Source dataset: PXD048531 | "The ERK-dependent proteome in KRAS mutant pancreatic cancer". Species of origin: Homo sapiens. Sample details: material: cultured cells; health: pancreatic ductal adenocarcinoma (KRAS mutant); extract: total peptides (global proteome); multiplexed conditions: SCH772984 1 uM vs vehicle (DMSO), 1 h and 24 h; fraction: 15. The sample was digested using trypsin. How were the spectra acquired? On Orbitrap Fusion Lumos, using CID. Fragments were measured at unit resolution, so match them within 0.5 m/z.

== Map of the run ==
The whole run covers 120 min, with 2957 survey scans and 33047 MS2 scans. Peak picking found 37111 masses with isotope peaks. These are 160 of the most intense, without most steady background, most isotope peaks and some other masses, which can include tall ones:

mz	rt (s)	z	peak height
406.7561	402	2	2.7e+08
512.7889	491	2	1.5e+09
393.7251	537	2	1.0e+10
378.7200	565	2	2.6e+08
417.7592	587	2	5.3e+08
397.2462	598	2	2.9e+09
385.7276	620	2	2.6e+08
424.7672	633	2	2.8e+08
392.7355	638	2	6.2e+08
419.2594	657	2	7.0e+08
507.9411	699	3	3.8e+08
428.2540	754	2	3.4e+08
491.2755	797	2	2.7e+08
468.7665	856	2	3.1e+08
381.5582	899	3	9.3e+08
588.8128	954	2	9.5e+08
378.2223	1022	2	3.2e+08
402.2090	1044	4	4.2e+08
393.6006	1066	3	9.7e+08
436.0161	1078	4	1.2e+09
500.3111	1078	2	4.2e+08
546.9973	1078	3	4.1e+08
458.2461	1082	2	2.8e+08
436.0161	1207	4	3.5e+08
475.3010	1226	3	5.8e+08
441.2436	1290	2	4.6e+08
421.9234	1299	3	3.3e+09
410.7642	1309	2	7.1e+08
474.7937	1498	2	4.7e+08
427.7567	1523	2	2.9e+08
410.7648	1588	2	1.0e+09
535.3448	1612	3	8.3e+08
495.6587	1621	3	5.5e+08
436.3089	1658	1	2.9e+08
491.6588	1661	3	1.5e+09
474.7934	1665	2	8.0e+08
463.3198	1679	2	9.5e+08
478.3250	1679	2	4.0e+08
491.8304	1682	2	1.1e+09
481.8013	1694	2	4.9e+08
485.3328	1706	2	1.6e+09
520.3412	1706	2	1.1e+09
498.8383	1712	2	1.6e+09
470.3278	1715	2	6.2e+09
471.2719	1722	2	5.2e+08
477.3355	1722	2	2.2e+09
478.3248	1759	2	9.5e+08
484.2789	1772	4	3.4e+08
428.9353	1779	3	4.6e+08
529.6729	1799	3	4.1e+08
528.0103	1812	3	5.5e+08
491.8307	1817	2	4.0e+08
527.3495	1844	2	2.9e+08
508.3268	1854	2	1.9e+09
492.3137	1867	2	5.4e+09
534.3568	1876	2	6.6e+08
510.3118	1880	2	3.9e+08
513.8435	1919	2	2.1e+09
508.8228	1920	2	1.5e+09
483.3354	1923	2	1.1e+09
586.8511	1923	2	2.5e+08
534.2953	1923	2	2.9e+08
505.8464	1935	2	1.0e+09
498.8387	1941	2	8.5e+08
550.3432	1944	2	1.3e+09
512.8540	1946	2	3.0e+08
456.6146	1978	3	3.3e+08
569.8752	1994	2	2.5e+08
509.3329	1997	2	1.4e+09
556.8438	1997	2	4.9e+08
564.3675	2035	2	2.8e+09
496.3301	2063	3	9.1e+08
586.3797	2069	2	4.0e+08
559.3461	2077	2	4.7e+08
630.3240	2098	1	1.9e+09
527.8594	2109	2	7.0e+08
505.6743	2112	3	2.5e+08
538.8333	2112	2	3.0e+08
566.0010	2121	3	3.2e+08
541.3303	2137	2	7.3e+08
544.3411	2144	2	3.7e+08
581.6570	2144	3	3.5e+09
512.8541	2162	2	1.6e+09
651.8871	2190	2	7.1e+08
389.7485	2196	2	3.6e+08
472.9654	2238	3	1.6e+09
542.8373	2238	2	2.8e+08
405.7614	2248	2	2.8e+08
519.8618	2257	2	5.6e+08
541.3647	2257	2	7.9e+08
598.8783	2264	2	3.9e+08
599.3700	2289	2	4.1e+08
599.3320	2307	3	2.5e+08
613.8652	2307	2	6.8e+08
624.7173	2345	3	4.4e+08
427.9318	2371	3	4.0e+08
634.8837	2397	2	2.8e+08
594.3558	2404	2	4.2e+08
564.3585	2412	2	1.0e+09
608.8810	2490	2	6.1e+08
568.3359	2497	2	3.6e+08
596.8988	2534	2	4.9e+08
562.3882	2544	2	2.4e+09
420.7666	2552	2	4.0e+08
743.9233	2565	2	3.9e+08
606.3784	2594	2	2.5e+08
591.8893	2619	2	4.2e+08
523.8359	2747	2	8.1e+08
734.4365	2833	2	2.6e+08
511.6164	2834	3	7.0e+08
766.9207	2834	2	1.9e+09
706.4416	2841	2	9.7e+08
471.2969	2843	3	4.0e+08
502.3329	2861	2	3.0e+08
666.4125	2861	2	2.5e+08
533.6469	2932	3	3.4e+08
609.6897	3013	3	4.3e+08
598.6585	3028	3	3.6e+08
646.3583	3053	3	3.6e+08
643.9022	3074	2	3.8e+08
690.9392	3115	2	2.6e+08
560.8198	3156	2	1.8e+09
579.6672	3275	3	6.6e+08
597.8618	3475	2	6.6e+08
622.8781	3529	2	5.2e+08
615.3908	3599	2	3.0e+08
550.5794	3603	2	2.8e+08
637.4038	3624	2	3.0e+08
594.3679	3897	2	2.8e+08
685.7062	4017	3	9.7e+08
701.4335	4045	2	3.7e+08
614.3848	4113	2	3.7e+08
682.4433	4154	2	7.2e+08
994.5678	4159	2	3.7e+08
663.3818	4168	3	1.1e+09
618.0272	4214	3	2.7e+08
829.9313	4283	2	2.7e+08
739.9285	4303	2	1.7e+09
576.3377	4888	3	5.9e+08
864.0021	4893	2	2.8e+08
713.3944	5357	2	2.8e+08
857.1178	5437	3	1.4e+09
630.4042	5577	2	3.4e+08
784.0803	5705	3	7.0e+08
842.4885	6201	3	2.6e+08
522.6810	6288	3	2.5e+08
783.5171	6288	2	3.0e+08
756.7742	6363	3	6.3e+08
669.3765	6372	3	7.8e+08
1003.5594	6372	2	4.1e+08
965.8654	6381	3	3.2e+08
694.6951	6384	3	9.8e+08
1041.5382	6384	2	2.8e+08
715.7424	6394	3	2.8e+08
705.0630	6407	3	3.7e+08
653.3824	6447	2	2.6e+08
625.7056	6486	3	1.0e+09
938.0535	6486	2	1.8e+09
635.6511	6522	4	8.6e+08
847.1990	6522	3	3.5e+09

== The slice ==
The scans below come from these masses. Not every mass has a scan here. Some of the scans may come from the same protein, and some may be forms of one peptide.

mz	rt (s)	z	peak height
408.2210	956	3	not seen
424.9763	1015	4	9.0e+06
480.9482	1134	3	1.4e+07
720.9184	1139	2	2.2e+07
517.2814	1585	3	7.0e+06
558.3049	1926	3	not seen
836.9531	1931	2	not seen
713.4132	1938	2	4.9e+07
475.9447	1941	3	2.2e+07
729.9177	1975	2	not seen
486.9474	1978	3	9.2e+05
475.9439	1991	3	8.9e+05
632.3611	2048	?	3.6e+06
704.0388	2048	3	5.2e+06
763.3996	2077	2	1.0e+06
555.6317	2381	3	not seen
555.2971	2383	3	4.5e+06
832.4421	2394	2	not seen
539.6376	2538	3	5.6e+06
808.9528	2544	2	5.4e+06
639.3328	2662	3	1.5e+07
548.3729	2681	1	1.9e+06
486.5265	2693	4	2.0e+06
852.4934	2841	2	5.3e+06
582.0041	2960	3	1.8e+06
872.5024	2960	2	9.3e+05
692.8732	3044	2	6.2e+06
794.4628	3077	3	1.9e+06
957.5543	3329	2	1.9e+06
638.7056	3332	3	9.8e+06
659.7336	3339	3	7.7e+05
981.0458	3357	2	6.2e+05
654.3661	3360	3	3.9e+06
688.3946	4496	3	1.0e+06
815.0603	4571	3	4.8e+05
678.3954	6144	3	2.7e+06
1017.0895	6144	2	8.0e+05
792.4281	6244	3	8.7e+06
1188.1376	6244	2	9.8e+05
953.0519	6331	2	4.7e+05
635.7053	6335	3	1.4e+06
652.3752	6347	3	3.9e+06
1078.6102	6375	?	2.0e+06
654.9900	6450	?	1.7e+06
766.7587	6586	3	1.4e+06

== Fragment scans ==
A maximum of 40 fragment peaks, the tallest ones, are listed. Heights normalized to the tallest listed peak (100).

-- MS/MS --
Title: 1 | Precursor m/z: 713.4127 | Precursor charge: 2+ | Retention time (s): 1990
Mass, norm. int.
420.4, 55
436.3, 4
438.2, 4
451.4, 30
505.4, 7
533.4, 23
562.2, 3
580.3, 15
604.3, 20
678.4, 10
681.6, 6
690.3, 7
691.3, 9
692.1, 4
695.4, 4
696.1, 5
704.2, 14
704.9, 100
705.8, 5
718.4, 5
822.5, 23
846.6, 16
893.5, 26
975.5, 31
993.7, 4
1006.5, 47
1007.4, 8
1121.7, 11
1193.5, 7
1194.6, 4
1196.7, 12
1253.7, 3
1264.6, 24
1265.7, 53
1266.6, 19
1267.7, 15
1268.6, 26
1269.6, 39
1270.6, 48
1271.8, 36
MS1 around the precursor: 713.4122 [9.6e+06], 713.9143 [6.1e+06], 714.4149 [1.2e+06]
Peptide call: [TMTpro]-DIANQEK[TMTpro]
Certainty: 99%
From: Rho guanine nucleotide exchange factor 2 (ARHGEF2, Q92974)
Annotation:
420.4	b1
438.2	y5-H2O^2+
451.4	y1
505.4	a2
533.4	b2
562.2	y2-H2O
580.3	y2
604.3	b3
691.3	y3-NH3
692.1	y3-NH3 isotope
704.2	precursor-H2O^2+
718.4	b4
822.5	y4
846.6	b5
893.5	y5
975.5	b6
1006.5	y6
1007.4	y6 isotope

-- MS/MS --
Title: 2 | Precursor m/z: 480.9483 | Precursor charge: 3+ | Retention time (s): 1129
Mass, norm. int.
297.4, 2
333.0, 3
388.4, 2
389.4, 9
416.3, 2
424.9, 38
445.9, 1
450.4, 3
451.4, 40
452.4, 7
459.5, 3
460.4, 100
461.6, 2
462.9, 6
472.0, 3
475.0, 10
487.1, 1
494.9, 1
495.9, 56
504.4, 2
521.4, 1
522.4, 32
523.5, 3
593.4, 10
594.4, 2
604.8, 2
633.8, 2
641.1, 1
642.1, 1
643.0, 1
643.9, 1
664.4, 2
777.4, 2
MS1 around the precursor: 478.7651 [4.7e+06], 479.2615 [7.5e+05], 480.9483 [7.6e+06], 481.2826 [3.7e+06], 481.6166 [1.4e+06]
Peptide call: [TMTpro]-SQQEAAAK[TMTpro]
Certainty: 99%
From: Protein ERGIC-53 (LMAN1, P49257)
Annotation:
333.0	y4^2+
389.4	b4^2+
424.9	b5^2+
451.4	y1
452.4	y1 isotope
460.4	b6^2+
475.0	precursor-H2O^3+
495.9	b7^2+
522.4	y2
523.5	y2 isotope
593.4	y3
594.4	y3 isotope

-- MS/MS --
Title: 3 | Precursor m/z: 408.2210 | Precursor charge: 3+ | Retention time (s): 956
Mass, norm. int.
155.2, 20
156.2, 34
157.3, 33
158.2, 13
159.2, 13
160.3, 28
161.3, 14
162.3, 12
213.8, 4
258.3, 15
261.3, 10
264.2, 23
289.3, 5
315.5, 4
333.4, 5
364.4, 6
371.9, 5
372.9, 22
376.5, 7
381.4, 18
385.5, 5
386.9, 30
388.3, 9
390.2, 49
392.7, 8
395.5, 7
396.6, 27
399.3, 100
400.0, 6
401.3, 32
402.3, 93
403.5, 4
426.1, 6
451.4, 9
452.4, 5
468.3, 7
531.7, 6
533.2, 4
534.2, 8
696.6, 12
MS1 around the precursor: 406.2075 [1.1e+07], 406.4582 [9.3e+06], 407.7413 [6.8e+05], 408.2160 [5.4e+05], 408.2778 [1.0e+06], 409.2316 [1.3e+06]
Peptide call: [TMTpro]-YIDTHNR
Certainty: 35%
From: Serine/threonine-protein kinase PLK2 (PLK2, Q9NYY3), if the peptide is right
Annotation:
213.8	y3^2+
264.2	y4^2+
289.3	y2
390.2	b4-H2O^2+
399.3	b4^2+
402.3	precursor-H2O^3+
426.1	y3
468.3	b1
696.6	b3

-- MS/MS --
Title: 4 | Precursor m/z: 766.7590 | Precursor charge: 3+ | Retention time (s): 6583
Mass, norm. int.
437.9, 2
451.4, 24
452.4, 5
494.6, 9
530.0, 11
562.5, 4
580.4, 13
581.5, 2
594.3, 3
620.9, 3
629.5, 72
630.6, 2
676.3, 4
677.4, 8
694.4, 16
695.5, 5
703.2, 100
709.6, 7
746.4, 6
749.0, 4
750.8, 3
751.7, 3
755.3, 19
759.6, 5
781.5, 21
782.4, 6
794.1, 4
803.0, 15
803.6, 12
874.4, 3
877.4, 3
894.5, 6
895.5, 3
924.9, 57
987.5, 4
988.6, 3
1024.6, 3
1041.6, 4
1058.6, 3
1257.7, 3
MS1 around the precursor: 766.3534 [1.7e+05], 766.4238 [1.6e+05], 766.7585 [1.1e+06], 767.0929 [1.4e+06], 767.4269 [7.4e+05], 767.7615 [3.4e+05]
Peptide call: [TMTpro]-SFYTAIAQAFLSNEK[TMTpro]
Certainty: 99%
From: E3 ubiquitin-protein ligase UBR5 (UBR5, O95071)
Annotation:
451.4	y1
452.4	y1 isotope
494.6	b6^2+
530.0	b7^2+
580.4	y2
581.5	y2 isotope
629.5	b9^2+
676.3	y3-H2O
677.4	y3-NH3
694.4	y3
695.5	y3 isotope
703.2	b10^2+
759.6	b11^2+
781.5	y4
782.4	y4 isotope
803.0	b12^2+
874.4	b5
894.5	y5
895.5	y5 isotope
924.9	b14^2+
987.5	b6
988.6	b6 isotope
1024.6	y6-NH3
1041.6	y6
1058.6	b7
1257.7	b9

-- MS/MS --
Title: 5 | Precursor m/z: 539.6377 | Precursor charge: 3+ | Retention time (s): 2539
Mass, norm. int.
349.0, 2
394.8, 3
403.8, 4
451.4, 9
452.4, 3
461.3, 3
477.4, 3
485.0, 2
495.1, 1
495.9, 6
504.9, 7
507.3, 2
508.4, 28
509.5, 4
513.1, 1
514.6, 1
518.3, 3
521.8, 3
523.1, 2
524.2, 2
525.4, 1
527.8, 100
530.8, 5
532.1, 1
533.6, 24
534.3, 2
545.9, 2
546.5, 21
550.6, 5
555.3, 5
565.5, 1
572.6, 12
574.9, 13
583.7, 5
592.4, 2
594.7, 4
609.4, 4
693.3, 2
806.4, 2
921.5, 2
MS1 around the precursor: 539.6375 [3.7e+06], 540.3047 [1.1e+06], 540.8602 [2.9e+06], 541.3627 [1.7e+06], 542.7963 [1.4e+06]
Peptide call: [TMTpro]-FDENAQVGK[TMTpro] via the M+1 peak
Certainty: 98%
From: Phosphoglycerate kinase 2 (PGK2, P07205)
Annotation:
403.8	y5^2+
451.4	y1
508.4	y2
509.5	y2 isotope
533.6	precursor-H2O^3+
545.9	b7-H2O^2+

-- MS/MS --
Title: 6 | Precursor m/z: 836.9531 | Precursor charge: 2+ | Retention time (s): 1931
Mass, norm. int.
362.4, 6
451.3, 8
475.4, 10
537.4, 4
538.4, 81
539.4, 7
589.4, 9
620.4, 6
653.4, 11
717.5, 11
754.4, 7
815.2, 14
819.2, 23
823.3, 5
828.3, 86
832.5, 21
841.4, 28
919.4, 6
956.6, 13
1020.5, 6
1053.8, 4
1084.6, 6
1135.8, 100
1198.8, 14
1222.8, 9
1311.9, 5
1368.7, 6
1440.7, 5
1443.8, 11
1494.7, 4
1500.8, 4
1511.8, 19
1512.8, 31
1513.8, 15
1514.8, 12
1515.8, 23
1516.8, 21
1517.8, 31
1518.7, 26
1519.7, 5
Peptide call: [TMTpro]-GLNQDSTDSK[TMTpro]
Certainty: 99%
From: Eukaryotic translation initiation factor 2D (EIF2D, P41214)
Annotation:
362.4	b1
451.3	y1
475.4	b2
538.4	y2
539.4	y2 isotope
589.4	b3
653.4	y3
717.5	b4
754.4	y4
828.3	precursor-H2O^2+
832.5	b5
841.4	y5
919.4	b6
956.6	y6
1020.5	b7
1084.6	y7
1135.8	b8
1198.8	y8
1222.8	b9
1311.9	y9

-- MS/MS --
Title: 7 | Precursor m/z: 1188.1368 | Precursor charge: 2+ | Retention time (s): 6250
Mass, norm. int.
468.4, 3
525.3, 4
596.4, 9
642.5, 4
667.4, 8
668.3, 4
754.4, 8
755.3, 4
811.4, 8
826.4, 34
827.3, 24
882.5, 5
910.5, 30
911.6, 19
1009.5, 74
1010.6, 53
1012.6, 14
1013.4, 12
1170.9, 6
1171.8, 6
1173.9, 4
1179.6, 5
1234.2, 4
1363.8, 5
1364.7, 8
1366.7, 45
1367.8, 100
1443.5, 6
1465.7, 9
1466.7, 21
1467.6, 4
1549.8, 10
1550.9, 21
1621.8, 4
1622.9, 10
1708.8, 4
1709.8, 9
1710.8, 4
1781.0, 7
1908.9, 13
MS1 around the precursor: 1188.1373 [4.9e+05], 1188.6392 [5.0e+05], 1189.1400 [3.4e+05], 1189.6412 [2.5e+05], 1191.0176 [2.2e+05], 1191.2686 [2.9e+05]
Peptide call: [TMTpro]-YGAASGVVPGSLWPSPEQLR
Certainty: 99%
From: Large ribosomal subunit protein mL64 (GADD45GIP1, Q8TAE8)
Annotation:
468.4	b1
525.3	b2
596.4	b3
642.5	y5
667.4	b4
668.3	b4 isotope
754.4	b5
755.3	b5 isotope
811.4	b6
826.4	y7
882.5	a7
910.5	b7
911.6	b7 isotope
1009.5	b8
1010.6	b8 isotope
1012.6	y8
1013.4	y8 isotope
1363.8	b12
1366.7	y12
1465.7	y13
1549.8	b13
1621.8	y15
1708.8	y16

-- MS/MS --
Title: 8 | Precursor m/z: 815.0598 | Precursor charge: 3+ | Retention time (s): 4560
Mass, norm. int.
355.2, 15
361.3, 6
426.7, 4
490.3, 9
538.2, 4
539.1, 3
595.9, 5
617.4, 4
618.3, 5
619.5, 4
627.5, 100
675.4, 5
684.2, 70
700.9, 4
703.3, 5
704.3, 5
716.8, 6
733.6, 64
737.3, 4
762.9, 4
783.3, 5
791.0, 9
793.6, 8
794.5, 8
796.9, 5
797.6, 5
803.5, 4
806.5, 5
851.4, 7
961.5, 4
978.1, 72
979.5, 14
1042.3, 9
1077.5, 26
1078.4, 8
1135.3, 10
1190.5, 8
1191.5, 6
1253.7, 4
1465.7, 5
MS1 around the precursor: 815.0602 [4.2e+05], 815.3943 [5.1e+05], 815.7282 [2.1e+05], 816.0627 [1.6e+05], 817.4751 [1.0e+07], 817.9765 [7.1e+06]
Peptide call: [TMTpro]-ALQYAC[Carbamidomethyl]GNALVC[Carbamidomethyl]DNVEDAR
Certainty: 99%
From: Structural maintenance of chromosomes protein 1A (SMC1A, Q14683)
Annotation:
361.3	y3
490.3	y4
595.9	y10^2+
617.4	b3
618.3	b9-H2O^2+
627.5	b9^2+
684.2	b10^2+
703.3	y6
716.8	y13^2+
733.6	b11^2+
796.9	y14^2+
851.4	b5
961.5	y8-NH3
1042.3	b16^2+
1077.5	y9
1078.4	y9 isotope
1135.3	b18^2+
1190.5	y10
1191.5	y10 isotope
1253.7	b9
1465.7	b11

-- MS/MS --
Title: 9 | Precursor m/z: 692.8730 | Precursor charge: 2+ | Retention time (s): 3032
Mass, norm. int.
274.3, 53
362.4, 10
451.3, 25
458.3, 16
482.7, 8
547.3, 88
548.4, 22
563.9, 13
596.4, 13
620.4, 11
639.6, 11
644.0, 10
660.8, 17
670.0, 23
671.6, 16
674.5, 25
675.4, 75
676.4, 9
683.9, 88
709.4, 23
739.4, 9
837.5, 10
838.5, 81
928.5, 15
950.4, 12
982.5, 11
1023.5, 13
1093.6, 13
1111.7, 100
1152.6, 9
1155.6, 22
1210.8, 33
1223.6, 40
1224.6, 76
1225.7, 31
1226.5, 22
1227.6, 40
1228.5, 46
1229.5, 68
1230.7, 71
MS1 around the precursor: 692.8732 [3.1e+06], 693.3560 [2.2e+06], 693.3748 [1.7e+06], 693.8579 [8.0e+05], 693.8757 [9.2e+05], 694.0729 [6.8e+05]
Peptide call: [TMTpro]-GSFLEGSEVR
Certainty: 99%
From: Eukaryotic translation initiation factor 2D (EIF2D, P41214)
Annotation:
274.3	y2
362.4	b1
547.3	y5
548.4	y5 isotope
596.4	b3
676.4	y6
683.9	precursor-H2O^2+
709.4	b4
838.5	b5
982.5	b7
1023.5	y9
1093.6	b8-H2O
1111.7	b8
1210.8	b9

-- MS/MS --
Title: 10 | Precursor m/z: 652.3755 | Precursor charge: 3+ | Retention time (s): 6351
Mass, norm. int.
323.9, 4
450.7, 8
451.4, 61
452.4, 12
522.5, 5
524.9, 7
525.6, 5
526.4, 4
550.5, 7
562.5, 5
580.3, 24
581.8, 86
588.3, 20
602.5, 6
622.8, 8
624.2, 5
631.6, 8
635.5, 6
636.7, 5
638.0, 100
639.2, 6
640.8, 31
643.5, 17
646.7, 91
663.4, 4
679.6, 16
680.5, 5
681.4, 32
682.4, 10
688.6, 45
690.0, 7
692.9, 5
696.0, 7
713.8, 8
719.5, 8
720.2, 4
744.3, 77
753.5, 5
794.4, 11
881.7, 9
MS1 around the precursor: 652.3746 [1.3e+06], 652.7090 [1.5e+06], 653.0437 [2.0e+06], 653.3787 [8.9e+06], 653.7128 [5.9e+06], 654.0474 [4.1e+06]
Peptide call: [TMTpro]-ENC[Carbamidomethyl]ILNLLTEK[TMTpro]
Certainty: 99%
From: Nitric oxide-associated protein 1 (NOA1, Q8NC60)
Annotation:
451.4	y1
452.4	y1 isotope
524.9	b6^2+
580.3	y2
638.0	b8^2+
646.7	precursor-H2O^3+
663.4	y3-H2O
679.6	b9-H2O^2+
681.4	y3
682.4	y3 isotope
688.6	b9^2+
794.4	y4

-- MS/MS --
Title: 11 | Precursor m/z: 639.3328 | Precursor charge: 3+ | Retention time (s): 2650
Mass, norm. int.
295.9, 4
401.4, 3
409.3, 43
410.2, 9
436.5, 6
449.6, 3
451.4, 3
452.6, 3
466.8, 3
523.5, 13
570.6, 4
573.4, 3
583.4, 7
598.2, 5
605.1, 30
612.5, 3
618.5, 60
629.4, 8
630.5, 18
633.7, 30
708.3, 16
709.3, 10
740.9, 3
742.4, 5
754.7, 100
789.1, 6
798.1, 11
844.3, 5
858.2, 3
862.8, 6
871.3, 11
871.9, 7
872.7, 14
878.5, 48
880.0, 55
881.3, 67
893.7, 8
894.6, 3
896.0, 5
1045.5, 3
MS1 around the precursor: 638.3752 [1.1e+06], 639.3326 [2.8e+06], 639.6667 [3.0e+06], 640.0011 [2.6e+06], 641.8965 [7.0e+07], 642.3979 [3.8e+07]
Peptide call: [TMTpro]-ERPSSAIYPSDSFR
Certainty: 90%
From: Rho guanine nucleotide exchange factor 2 (ARHGEF2, Q92974)
Annotation:
295.9	b2^2+
409.3	y3
410.2	y3 isotope
436.5	y7^2+
466.8	b6^2+
523.5	b7^2+
573.4	b2-NH3
605.1	b8^2+
633.7	precursor-H2O^3+
708.3	y6
709.3	y6 isotope
754.7	b11^2+
798.1	b12^2+
844.3	b5-NH3
871.3	y7
1045.5	b7

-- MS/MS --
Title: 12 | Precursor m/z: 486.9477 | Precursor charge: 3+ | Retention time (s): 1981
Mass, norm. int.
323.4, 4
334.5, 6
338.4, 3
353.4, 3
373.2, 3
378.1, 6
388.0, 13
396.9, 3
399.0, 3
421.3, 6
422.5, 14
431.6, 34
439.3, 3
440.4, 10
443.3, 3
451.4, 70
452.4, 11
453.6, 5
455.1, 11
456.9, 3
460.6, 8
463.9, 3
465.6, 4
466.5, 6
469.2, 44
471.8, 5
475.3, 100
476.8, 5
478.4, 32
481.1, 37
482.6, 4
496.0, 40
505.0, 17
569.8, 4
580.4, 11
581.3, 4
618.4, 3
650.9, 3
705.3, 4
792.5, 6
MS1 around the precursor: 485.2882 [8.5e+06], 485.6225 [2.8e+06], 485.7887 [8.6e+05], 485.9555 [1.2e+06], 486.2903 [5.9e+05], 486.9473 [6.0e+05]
Peptide call: [TMTpro]-AEISSSEK[TMTpro]
Certainty: 99%
From: E3 ubiquitin-protein ligase UBR5 (UBR5, O95071)
Annotation:
388.0	b5-H2O^2+
421.3	y5^2+
431.6	b6-H2O^2+
440.4	b6^2+
451.4	y1
452.4	y1 isotope
481.1	precursor-H2O^3+
496.0	b7-H2O^2+
505.0	b7^2+
580.4	y2
581.3	y2 isotope
618.4	b3
705.3	b4
792.5	b5

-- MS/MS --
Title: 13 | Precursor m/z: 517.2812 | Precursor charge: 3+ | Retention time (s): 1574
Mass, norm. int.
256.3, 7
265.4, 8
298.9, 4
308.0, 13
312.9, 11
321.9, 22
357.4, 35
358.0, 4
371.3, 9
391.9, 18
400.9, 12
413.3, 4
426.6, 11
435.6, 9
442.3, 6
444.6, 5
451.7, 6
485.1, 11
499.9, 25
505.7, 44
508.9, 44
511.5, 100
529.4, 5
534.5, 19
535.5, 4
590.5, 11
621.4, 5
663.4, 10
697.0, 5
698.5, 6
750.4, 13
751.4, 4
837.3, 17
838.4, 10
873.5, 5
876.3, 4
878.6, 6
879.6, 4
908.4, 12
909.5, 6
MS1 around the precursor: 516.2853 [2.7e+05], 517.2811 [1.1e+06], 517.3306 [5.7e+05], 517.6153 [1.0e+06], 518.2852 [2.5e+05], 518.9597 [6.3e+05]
Peptide call: [TMTpro]-HSLASSEYPVR
Certainty: 99%
From: Galactokinase (GALK1, P51570)
Annotation:
265.4	b2^2+
321.9	b3^2+
357.4	b4^2+
371.3	y3
391.9	b5-H2O^2+
400.9	b5^2+
435.6	b6-H2O^2+
442.3	b1
499.9	b7-H2O^2+
508.9	b7^2+
529.4	b2
534.5	y4
535.5	y4 isotope
590.5	b8^2+
663.4	y5
750.4	y6
751.4	y6 isotope
837.3	y7
838.4	y7 isotope
908.4	y8
909.5	y8 isotope

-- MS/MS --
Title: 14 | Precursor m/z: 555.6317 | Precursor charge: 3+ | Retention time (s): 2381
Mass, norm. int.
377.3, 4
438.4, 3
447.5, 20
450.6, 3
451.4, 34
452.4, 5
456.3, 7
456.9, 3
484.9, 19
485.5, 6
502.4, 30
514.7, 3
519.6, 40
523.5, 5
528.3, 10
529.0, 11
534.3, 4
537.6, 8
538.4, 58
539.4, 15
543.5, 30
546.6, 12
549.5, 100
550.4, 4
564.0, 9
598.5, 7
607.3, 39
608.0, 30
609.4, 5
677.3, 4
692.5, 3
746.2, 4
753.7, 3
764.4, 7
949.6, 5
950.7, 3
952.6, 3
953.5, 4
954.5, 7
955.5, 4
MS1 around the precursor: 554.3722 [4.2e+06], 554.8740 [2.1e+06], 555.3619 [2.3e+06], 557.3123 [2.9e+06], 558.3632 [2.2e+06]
Peptide call: [TMTpro]-DQESFGSASK[TMTpro] via the M+1 peak
Certainty: 99%
From: Intersectin-2 (ITSN2, Q9NZM3)
Annotation:
377.3	y5^2+
447.5	b5-H2O^2+
451.4	y1
452.4	y1 isotope
456.3	b5^2+
484.9	b6^2+
519.6	b7-H2O^2+
528.3	b7^2+
538.4	y2
539.4	y2 isotope
549.5	precursor-H2O^3+
564.0	b8^2+
607.3	b9^2+
609.4	y3
677.3	b3
764.4	b4

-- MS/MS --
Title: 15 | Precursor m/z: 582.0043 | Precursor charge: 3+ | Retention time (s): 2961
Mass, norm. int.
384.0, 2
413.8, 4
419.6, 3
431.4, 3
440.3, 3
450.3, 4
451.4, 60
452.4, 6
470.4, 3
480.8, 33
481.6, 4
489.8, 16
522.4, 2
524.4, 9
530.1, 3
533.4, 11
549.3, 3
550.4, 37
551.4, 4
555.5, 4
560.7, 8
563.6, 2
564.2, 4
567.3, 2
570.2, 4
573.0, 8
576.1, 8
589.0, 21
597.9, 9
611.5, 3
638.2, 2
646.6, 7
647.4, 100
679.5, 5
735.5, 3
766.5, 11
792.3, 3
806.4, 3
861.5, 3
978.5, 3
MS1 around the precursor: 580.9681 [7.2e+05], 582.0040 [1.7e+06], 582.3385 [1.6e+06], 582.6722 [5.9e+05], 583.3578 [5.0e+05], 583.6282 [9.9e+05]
Peptide call: [TMTpro]-TTEVGSVSEVK[TMTpro]
Certainty: 99%
From: Band 4.1-like protein 2 (EPB41L2, O43491)
Annotation:
440.3	b6^2+
451.4	y1
452.4	y1 isotope
480.8	b7-H2O^2+
489.8	b7^2+
524.4	b8-H2O^2+
533.4	b8^2+ or y2-NH3
550.4	y2
551.4	y2 isotope
576.1	precursor-H2O^3+
589.0	b9-H2O^2+
597.9	b9^2+
647.4	b10^2+
679.5	y3
735.5	b4
766.5	y4
861.5	b6-H2O

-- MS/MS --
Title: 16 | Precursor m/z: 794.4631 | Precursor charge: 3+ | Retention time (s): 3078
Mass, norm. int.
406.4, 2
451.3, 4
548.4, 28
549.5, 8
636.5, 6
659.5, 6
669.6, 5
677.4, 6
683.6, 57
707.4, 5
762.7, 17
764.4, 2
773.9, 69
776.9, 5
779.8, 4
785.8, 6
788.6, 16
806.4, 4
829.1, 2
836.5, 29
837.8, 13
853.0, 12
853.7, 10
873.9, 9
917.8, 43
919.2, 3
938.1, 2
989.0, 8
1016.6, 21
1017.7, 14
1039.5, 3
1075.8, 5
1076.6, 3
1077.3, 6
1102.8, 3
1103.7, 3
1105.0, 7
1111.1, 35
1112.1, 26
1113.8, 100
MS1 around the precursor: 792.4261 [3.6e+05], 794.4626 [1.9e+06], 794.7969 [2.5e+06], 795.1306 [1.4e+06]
Peptide call: [TMTpro]-TTEAEPK[TMTpro]PLEEPK[TMTpro]
Certainty: 99%
From: Putative RNA-binding protein 15B (RBM15B, Q8NDT2)
Annotation:
406.4	b1
451.3	y1
548.4	y2
549.5	y2 isotope
636.5	b3
677.4	y3
683.6	b7^2+
707.4	b4
773.9	y8^2+
806.4	y4
829.1	y9-H2O^2+
836.5	b5
837.8	y9^2+
853.0	b10^2+
873.9	y10^2+
917.8	b11^2+
938.1	y11^2+
989.0	y12^2+
1016.6	y6
1017.7	y6 isotope

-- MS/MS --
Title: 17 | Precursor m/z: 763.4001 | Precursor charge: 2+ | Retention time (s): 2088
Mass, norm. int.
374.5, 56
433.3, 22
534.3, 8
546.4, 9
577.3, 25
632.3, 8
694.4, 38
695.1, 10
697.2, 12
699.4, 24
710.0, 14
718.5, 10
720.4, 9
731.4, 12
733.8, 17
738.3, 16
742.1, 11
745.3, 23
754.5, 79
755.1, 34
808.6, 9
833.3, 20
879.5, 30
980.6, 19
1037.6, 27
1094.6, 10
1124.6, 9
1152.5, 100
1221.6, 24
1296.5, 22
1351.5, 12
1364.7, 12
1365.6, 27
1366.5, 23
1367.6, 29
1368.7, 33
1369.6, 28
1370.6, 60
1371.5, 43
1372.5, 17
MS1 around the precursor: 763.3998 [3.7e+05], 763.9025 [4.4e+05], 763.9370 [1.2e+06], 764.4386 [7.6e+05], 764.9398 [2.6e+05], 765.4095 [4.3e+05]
Peptide call: [TMTpro]-PSGGYITGDQAR
Certainty: 99%
From: Intersectin-2 (ITSN2, Q9NZM3)
Annotation:
546.4	b3 or y5
754.5	precursor-H2O^2+
879.5	b6
980.6	b7 or y9
1037.6	y10 or b8
1124.6	y11
1152.5	b9

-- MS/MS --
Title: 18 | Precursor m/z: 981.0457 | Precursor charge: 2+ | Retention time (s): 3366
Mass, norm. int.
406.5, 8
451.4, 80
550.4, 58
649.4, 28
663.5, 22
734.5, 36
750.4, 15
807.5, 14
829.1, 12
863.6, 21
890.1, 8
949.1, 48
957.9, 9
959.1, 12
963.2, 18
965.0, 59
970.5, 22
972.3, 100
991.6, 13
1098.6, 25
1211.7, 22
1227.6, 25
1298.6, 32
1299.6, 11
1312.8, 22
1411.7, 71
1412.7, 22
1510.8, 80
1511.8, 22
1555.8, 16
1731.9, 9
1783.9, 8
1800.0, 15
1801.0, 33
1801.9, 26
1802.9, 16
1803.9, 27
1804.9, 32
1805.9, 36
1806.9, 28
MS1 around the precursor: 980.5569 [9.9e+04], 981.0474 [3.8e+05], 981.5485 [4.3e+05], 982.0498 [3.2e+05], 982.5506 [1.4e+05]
Peptide call: [TMTpro]-TNETGYQEAIVK[TMTpro]
Certainty: 99%
From: Calcium uptake protein 2, mitochondrial (MICU2, Q8IYU8)
Annotation:
406.5	b1
451.4	y1
550.4	y2
649.4	b3
663.5	y3
734.5	y4
750.4	b4
807.5	b5
863.6	y5
970.5	b6
972.3	precursor-H2O^2+
991.6	y6
1098.6	b7
1211.7	y8
1227.6	b8
1298.6	b9
1299.6	b9 isotope
1312.8	y9
1411.7	b10
1412.7	b10 isotope
1510.8	b11
1511.8	b11 isotope
1555.8	y11

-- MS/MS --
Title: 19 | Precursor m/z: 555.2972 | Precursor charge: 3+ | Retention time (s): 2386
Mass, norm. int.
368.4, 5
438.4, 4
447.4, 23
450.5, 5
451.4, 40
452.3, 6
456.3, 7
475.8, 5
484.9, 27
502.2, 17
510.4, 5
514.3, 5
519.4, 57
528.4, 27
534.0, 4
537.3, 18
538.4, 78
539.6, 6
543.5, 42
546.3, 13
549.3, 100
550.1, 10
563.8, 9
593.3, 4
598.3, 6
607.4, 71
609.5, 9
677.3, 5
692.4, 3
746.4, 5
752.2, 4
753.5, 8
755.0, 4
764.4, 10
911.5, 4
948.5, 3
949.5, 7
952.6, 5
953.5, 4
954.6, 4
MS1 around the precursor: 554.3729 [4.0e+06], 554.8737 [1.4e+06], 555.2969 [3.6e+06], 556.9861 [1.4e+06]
Peptide call: [TMTpro]-DQESFGSASK[TMTpro]
Certainty: 99%
From: Intersectin-2 (ITSN2, Q9NZM3)
Annotation:
447.4	b5-H2O^2+
451.4	y1
452.3	y1 isotope
456.3	b5^2+
475.8	b6-H2O^2+
484.9	b6^2+
519.4	b7-H2O^2+
528.4	b7^2+
538.4	y2
539.6	y2 isotope
549.3	precursor-H2O^3+
563.8	b8^2+
607.4	b9^2+
609.5	y3
677.3	b3
746.4	b4-H2O
753.5	y5
764.4	b4
911.5	b5

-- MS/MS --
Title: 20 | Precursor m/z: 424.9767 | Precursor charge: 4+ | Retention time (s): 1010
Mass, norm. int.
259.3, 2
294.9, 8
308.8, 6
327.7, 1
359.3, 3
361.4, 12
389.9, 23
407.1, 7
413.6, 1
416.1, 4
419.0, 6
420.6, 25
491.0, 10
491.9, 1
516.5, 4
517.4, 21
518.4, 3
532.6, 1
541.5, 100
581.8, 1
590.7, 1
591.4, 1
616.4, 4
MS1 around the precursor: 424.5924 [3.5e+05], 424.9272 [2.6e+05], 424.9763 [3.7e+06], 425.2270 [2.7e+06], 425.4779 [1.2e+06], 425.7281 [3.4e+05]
Peptide call: [TMTpro]-DPVTFQHQHQR
Certainty: 90%
From: Large subunit GTPase 1 homolog (LSG1, Q9H089)
Annotation:
361.4	y8^3+
491.0	y7^2+
517.4	b2
518.4	b2 isotope
541.5	y8^2+
616.4	b3

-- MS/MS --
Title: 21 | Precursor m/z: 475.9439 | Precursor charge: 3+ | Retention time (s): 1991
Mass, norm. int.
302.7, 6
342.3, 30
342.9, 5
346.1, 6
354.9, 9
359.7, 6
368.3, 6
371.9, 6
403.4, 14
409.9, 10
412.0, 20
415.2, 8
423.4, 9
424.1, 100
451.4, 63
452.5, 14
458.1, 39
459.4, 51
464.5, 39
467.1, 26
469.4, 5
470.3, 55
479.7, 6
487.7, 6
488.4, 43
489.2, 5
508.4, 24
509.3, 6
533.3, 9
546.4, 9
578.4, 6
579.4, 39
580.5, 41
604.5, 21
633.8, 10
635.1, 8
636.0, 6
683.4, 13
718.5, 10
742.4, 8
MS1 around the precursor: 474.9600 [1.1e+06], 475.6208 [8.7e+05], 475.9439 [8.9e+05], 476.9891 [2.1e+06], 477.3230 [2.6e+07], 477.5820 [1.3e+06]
The same neutral mass as scan 1, at another charge and at about the same time. Recurring here: that scan's b2, b3, b4, y1 and y2.
Peptide call: [TMTpro]-DIANQEK[TMTpro]
Certainty: 99%
From: Rho guanine nucleotide exchange factor 2 (ARHGEF2, Q92974)
Annotation:
354.9	y3^2+
359.7	b4^2+
412.0	y4^2+
424.1	b5^2+
451.4	y1
452.5	y1 isotope
470.3	precursor-H2O^3+
488.4	b6^2+
533.3	b2
580.5	y2
604.5	b3
718.5	b4

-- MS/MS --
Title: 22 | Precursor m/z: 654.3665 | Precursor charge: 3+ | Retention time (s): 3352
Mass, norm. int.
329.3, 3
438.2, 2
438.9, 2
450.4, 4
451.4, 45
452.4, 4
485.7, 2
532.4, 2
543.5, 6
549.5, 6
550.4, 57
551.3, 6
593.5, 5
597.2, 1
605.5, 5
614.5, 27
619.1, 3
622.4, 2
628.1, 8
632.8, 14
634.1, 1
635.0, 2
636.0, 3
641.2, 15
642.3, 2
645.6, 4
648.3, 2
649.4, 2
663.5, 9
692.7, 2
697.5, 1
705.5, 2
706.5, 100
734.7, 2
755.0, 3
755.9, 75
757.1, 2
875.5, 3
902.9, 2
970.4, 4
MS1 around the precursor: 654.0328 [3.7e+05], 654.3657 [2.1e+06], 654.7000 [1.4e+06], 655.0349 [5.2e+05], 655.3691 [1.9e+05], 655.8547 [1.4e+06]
Same neutral mass as scan 18, at another charge and at about the same time. Shared peaks include that scan's b3, b6, y1, y2, y3 and y4.
Peptide call: [TMTpro]-TNETGYQEAIVK[TMTpro]
Certainty: 99%
From: Calcium uptake protein 2, mitochondrial (MICU2, Q8IYU8)
Annotation:
451.4	y1
452.4	y1 isotope
532.4	y2-H2O
550.4	y2
551.3	y2 isotope
605.5	b8-H2O^2+
614.5	b8^2+
641.2	b9-H2O^2+
649.4	b3
663.5	y3
706.5	b10^2+
734.7	y4
755.9	b11^2+
970.4	b6

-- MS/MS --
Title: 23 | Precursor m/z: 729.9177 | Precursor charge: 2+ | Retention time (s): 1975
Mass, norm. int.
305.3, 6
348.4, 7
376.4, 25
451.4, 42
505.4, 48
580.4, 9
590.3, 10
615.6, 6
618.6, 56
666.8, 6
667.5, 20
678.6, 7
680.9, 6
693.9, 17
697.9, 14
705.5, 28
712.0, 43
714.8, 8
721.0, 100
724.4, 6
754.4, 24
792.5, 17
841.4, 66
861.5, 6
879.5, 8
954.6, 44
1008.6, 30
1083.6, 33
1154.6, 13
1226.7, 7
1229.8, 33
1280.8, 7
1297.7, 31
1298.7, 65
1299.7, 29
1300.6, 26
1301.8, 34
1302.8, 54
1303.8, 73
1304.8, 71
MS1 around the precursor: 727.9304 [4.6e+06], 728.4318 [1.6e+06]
The same neutral mass as scan 12, in a different charge state and at about the same time. Recurring here: that scan's b3, b4, b5, y1 and y2.
Peptide call: [TMTpro]-AEISSSEK[TMTpro]
Certainty: 99%
From: E3 ubiquitin-protein ligase UBR5 (UBR5, O95071)
Annotation:
348.4	a1
376.4	b1
451.4	y1
505.4	b2
580.4	y2
618.6	b3
667.5	y3
705.5	b4
721.0	precursor-H2O^2+
754.4	y4
792.5	b5
841.4	y5
861.5	b6-H2O
879.5	b6
954.6	y6
1008.6	b7
1083.6	y7

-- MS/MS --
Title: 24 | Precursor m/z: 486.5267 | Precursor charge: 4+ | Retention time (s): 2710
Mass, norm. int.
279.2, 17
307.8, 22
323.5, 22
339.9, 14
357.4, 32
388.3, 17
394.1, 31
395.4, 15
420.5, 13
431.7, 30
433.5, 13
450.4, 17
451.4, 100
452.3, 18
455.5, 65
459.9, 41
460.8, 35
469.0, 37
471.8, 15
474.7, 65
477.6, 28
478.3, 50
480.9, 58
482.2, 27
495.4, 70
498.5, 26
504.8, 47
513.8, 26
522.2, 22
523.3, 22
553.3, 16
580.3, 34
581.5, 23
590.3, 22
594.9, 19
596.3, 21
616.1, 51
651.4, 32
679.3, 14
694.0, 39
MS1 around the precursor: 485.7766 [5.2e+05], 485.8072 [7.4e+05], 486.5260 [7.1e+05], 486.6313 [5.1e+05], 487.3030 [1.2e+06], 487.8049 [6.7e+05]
Peptide call: [TMTpro]-DHGVLESHLAEK[TMTpro]
Certainty: 99%
From: Soluble calcium-activated nucleotidase 1 (CANT1, Q8WVQ1)
Annotation:
279.2	b2^2+
307.8	b3^2+
357.4	b4^2+
394.1	b8^3+
431.7	b9^3+
451.4	y1
452.3	y1 isotope
455.5	b10^3+
478.3	b6^2+
482.2	precursor-H2O^4+
498.5	b11^3+
522.2	b7^2+
580.3	y2
590.3	b8^2+
596.3	b3-H2O
616.1	y8^2+
651.4	y3
694.0	y10^2+

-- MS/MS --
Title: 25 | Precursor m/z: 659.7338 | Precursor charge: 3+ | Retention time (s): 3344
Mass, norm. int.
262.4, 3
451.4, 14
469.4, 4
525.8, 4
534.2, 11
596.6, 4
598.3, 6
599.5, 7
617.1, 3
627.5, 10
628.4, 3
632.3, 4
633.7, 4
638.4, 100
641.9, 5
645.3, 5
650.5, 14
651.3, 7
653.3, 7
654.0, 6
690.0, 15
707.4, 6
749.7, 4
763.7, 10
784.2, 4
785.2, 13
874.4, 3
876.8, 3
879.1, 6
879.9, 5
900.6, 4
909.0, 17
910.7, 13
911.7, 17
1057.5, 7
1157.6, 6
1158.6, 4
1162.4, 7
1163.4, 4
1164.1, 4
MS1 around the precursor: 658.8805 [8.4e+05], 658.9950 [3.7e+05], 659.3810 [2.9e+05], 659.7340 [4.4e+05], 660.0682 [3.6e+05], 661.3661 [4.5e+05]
Peptide call: [TMTpro]-K[TMTpro]AEIM[Oxidation]ESIK[TMTpro]
Certainty: 99%
From: Structural maintenance of chromosomes protein 1A (SMC1A, Q14683)
Annotation:
451.4	y1
469.4	b3^2+
525.8	b4^2+
599.5	b5^2+
654.0	precursor-H2O^3+
707.4	b7^2+

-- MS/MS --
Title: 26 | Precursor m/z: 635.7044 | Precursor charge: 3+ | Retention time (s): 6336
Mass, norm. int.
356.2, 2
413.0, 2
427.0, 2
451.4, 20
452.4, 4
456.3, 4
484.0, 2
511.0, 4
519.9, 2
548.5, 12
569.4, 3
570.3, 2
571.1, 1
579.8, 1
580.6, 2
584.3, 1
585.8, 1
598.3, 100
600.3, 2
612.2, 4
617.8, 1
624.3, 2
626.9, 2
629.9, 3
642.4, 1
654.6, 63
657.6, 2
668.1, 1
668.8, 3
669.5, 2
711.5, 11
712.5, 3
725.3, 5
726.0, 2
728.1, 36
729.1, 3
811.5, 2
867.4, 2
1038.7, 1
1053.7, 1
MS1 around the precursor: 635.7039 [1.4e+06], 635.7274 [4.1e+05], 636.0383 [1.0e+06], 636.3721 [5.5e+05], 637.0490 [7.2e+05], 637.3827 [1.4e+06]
Peptide call: [TMTpro]-VFGEDSVGVIFK[TMTpro]
Certainty: 99%
From: Phosphatidylinositol 4,5-bisphosphate 3-kinase catalytic subunit beta isoform (PIK3CB, P42338)
Annotation:
451.4	y1
452.4	y1 isotope
484.0	y6^2+
511.0	b7-H2O^2+
519.9	b7^2+
548.5	b8^2+
598.3	y2
629.9	precursor-H2O^3+
654.6	b10^2+
668.8	y10-H2O^2+
711.5	y3
712.5	y3 isotope
728.1	b11^2+

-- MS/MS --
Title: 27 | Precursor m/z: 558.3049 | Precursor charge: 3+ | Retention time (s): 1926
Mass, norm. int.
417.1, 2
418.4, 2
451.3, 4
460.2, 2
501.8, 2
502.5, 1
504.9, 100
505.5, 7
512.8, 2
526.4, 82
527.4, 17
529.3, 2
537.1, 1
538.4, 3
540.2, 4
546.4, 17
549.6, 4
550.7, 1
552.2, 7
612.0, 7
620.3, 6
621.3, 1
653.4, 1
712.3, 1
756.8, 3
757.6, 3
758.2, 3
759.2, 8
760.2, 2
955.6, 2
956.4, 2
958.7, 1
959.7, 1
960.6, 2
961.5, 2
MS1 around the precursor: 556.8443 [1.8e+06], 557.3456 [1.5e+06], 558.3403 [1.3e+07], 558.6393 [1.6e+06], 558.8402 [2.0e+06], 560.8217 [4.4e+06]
Peptide call: [TMTpro]-GLNQDSTDSK[TMTpro]
Certainty: 90%
From: Eukaryotic translation initiation factor 2D (EIF2D, P41214)
Annotation:
451.3	y1
501.8	b7-H2O^2+
538.4	y2
612.0	b9^2+

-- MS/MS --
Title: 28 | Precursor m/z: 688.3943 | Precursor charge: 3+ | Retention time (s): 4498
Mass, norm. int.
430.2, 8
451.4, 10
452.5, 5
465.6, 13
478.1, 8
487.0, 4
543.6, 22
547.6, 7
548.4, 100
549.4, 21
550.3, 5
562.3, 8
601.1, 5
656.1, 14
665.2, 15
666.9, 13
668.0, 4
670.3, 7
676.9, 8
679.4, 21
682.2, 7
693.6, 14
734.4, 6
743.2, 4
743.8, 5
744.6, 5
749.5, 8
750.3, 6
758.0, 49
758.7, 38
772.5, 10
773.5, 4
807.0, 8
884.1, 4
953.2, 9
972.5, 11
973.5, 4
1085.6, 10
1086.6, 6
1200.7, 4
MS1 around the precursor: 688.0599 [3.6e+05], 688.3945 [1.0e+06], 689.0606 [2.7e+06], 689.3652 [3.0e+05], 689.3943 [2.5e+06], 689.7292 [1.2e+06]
Peptide call: [TMTpro]-QEPISIIDQGEPK[TMTpro] via the M+1 peak
Certainty: 99%
From: BCL-6 corepressor-like protein 1 (BCORL1, Q5H9F3)
Annotation:
451.4	y1
487.0	b6^2+
543.6	b7^2+
548.4	y2
549.4	y2 isotope
562.3	b2
601.1	b8^2+
656.1	b9-H2O^2+
665.2	b9^2+
682.2	precursor-H2O^3+
693.6	b10^2+ or y10-H2O^2+
734.4	y4
758.0	b11^2+
772.5	b4
773.5	b4 isotope
972.5	b6
973.5	b6 isotope
1085.6	b7
1086.6	b7 isotope
1200.7	b8

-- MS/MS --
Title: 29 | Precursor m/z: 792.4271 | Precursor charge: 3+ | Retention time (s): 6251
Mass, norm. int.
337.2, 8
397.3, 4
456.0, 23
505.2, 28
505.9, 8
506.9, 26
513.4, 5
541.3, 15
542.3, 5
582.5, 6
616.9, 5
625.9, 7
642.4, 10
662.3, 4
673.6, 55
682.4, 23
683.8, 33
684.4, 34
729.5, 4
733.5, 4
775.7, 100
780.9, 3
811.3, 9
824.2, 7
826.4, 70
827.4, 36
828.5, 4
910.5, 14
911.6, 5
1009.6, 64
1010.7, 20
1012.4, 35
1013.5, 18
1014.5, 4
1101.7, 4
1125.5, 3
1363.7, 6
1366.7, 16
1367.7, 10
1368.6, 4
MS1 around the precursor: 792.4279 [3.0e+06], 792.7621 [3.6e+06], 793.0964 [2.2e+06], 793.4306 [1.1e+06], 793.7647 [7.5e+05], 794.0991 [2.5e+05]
Same neutral mass as scan 7, in a different charge state and at about the same time. Shared peaks include scan 7's b7, b8, b12, y5, y7, y8 and y12.
Peptide call: [TMTpro]-YGAASGVVPGSLWPSPEQLR
Certainty: 90%
From: Large ribosomal subunit protein mL64 (GADD45GIP1, Q8TAE8)
Annotation:
456.0	b7^2+
505.2	b8^2+
506.9	y8^2+
582.5	b10^2+
616.9	b11-H2O^2+
625.9	b11^2+
642.4	y5
673.6	b12-H2O^2+
682.4	b12^2+
683.8	y12^2+
729.5	y6
733.5	y13^2+
775.7	b13^2+
811.3	b6 or y15^2+
824.2	b14^2+
826.4	y7
827.4	y7 isotope
910.5	b7
911.6	b7 isotope
1009.6	b8
1010.7	b8 isotope
1012.4	y8
1013.5	y8 isotope
1125.5	y9
1363.7	b12
1366.7	y12
1367.7	y12 isotope

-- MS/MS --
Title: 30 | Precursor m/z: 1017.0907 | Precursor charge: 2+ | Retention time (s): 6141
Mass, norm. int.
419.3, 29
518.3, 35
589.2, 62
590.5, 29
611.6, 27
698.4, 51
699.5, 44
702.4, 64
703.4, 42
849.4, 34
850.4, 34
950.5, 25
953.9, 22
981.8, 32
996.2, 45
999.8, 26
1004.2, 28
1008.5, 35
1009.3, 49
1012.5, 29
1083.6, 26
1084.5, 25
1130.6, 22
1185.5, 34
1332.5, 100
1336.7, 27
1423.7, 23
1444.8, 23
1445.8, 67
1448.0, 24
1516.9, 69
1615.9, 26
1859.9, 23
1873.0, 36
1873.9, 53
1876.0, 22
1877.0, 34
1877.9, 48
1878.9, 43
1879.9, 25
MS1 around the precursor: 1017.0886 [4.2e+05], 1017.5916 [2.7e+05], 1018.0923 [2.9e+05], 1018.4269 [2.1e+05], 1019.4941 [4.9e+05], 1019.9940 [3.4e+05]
Peptide call: [TMTpro]-NVAIFTAGQESPIILR
Certainty: 99%
From: E3 ubiquitin-protein ligase UBR5 (UBR5, O95071)
Annotation:
419.3	b1
518.3	b2
589.2	b3
611.6	y5
698.4	y6
702.4	b4
849.4	b5
950.5	b6
1008.5	precursor-H2O^2+
1012.5	y9
1083.6	y10
1444.8	y13
1615.9	b13-NH3

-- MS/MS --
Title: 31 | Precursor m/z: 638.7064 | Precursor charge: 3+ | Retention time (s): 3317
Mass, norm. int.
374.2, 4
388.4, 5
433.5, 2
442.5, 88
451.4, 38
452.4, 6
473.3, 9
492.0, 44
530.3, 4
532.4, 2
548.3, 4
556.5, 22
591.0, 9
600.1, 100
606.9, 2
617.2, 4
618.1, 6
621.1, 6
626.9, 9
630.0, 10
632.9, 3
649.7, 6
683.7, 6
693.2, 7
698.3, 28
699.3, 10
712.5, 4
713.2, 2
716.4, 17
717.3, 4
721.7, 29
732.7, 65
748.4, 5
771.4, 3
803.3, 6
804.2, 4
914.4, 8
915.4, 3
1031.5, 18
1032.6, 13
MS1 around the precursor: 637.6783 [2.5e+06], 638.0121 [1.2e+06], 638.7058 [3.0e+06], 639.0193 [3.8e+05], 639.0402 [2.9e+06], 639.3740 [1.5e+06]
Peptide call: [Acetyl]-TTEVGSVSEVK[TMTpro]K[TMTpro]
Certainty: 99%
From: Band 4.1-like protein 2 (EPB41L2, O43491)
Annotation:
374.2	b3
442.5	y2^2+
451.4	y1
452.4	y1 isotope
473.3	b4
492.0	y3^2+
530.3	b5
556.5	y4^2+
591.0	y11^3+ or y5-H2O^2+
600.1	y5^2+
617.2	b6
693.2	y7^2+
698.3	b7-H2O
699.3	b7-H2O isotope
712.5	y8-H2O^2+
716.4	b7
717.3	b7 isotope
721.7	y8^2+
732.7	b11^2+
803.3	b8
804.2	b8 isotope
914.4	b9-H2O
915.4	b9-H2O isotope
1031.5	b10
1032.6	b10 isotope

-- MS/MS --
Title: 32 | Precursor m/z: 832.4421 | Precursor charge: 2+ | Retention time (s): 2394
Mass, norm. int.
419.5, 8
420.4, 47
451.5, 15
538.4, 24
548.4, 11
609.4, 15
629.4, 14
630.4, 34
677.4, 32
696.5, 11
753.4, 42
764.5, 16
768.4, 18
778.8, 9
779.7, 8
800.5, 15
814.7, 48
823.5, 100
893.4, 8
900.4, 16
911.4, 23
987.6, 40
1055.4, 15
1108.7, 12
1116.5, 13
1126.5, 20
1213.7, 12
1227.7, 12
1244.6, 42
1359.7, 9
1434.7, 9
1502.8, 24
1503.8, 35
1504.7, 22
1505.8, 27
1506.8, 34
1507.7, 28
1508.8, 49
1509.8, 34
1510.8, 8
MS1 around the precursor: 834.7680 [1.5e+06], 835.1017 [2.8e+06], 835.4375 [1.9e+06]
The same neutral mass as scan 19, at another charge and at about the same time. Recurring here: that scan's b3, b4, b5, y1, y2, y3 and y5.
Peptide call: [TMTpro]-DQESFGSASK[TMTpro]
Certainty: 99%
From: Intersectin-2 (ITSN2, Q9NZM3)
Annotation:
420.4	b1
451.5	y1
538.4	y2
548.4	b2
609.4	y3
677.4	b3
696.5	y4
753.4	y5
764.5	b4
823.5	precursor-H2O^2+
893.4	b5-H2O
900.4	y6
911.4	b5
987.6	y7
1055.4	b7
1108.7	b8-H2O
1116.5	y8
1126.5	b8
1213.7	b9
1227.7	y9-NH3
1244.6	y9

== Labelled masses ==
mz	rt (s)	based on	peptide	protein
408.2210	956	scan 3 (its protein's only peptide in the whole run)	[TMTpro]-YIDTHNR (only a guess)	PLK2, if the peptide is right (rests on one peptide)
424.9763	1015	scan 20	[TMTpro]-DPVTFQHQHQR	LSG1
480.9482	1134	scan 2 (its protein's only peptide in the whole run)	[TMTpro]-SQQEAAAK[TMTpro]	LMAN1 (rests on one peptide)
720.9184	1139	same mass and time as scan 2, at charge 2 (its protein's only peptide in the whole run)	[TMTpro]-SQQEAAAK[TMTpro]	LMAN1 (rests on one peptide)
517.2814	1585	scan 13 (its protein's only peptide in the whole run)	[TMTpro]-HSLASSEYPVR	GALK1 (rests on one peptide)
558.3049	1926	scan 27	[TMTpro]-GLNQDSTDSK[TMTpro]	EIF2D
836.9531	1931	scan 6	[TMTpro]-GLNQDSTDSK[TMTpro]	EIF2D
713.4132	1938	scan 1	[TMTpro]-DIANQEK[TMTpro]	ARHGEF2
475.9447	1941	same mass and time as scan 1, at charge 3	[TMTpro]-DIANQEK[TMTpro]	ARHGEF2
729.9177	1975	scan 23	[TMTpro]-AEISSSEK[TMTpro]	UBR5
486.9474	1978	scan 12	[TMTpro]-AEISSSEK[TMTpro]	UBR5
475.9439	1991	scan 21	[TMTpro]-DIANQEK[TMTpro]	ARHGEF2
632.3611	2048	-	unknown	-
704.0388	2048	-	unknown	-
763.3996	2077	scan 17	[TMTpro]-PSGGYITGDQAR	ITSN2
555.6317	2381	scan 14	[TMTpro]-DQESFGSASK[TMTpro] via the M+1 peak	ITSN2
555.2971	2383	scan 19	[TMTpro]-DQESFGSASK[TMTpro]	ITSN2
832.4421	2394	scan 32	[TMTpro]-DQESFGSASK[TMTpro]	ITSN2
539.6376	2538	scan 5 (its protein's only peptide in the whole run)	[TMTpro]-FDENAQVGK[TMTpro] via the M+1 peak	PGK2 (rests on one peptide)
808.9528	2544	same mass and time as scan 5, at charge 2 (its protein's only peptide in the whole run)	[TMTpro]-FDENAQVGK[TMTpro] via the M+1 peak	PGK2 (rests on one peptide)
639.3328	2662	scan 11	[TMTpro]-ERPSSAIYPSDSFR	ARHGEF2
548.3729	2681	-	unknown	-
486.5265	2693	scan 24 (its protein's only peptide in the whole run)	[TMTpro]-DHGVLESHLAEK[TMTpro]	CANT1 (rests on one peptide)
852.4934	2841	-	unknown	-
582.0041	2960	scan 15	[TMTpro]-TTEVGSVSEVK[TMTpro]	EPB41L2
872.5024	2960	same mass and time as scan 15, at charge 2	[TMTpro]-TTEVGSVSEVK[TMTpro]	EPB41L2
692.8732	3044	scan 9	[TMTpro]-GSFLEGSEVR	EIF2D
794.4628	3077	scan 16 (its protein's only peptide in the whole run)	[TMTpro]-TTEAEPK[TMTpro]PLEEPK[TMTpro]	RBM15B (rests on one peptide)
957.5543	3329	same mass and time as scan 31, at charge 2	[Acetyl]-TTEVGSVSEVK[TMTpro]K[TMTpro]	EPB41L2
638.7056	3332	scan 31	[Acetyl]-TTEVGSVSEVK[TMTpro]K[TMTpro]	EPB41L2
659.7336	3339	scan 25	[TMTpro]-K[TMTpro]AEIM[Oxidation]ESIK[TMTpro]	SMC1A
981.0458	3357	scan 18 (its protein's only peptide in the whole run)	[TMTpro]-TNETGYQEAIVK[TMTpro]	MICU2 (rests on one peptide)
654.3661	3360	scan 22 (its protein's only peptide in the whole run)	[TMTpro]-TNETGYQEAIVK[TMTpro]	MICU2 (rests on one peptide)
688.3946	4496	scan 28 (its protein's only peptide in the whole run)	[TMTpro]-QEPISIIDQGEPK[TMTpro] via the M+1 peak	BCORL1 (rests on one peptide)
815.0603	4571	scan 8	[TMTpro]-ALQYAC[Carbamidomethyl]GNALVC[Carbamidomethyl]DNVEDAR	SMC1A
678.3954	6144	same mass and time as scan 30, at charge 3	[TMTpro]-NVAIFTAGQESPIILR	UBR5
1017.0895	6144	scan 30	[TMTpro]-NVAIFTAGQESPIILR	UBR5
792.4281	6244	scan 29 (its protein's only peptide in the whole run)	[TMTpro]-YGAASGVVPGSLWPSPEQLR	GADD45GIP1 (rests on one peptide)
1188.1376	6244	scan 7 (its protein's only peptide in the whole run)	[TMTpro]-YGAASGVVPGSLWPSPEQLR	GADD45GIP1 (rests on one peptide)
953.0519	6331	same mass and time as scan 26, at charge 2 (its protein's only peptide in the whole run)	[TMTpro]-VFGEDSVGVIFK[TMTpro]	PIK3CB (rests on one peptide)
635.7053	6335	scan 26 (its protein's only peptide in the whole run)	[TMTpro]-VFGEDSVGVIFK[TMTpro]	PIK3CB (rests on one peptide)
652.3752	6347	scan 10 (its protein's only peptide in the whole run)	[TMTpro]-ENC[Carbamidomethyl]ILNLLTEK[TMTpro]	NOA1 (rests on one peptide)
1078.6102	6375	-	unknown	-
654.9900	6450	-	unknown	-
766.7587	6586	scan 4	[TMTpro]-SFYTAIAQAFLSNEK[TMTpro]	UBR5

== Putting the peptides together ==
- Scans 1, 11 and 21: 2 peptides of Rho guanine nucleotide exchange factor 2 (ARHGEF2, Q92974). These scans cover residues 118-131 and 530-536 of its 986 residues.
- Scans 4, 12, 23 and 30: 3 peptides of E3 ubiquitin-protein ligase UBR5 (UBR5, O95071). These scans cover residues 798-813, 1142-1149 and 2294-2308 of its 2799 residues.
- Scans 6, 9 and 27: 2 peptides of Eukaryotic translation initiation factor 2D (EIF2D, P41214). These scans cover residues 249-258 and 403-412 of its 584 residues.
- Scans 8 and 25: 2 peptides of Structural maintenance of chromosomes protein 1A (SMC1A, Q14683). These scans cover residues 500-508 and 608-626 of its 1233 residues.
- Scans 14, 17, 19 and 32: 2 peptides of Intersectin-2 (ITSN2, Q9NZM3). These scans cover residues 35-46 and 1038-1047 of its 1697 residues.
- Scans 15 and 31: 2 peptides of Band 4.1-like protein 2 (EPB41L2, O43491). These scans cover residues 2-13 of its 1005 residues.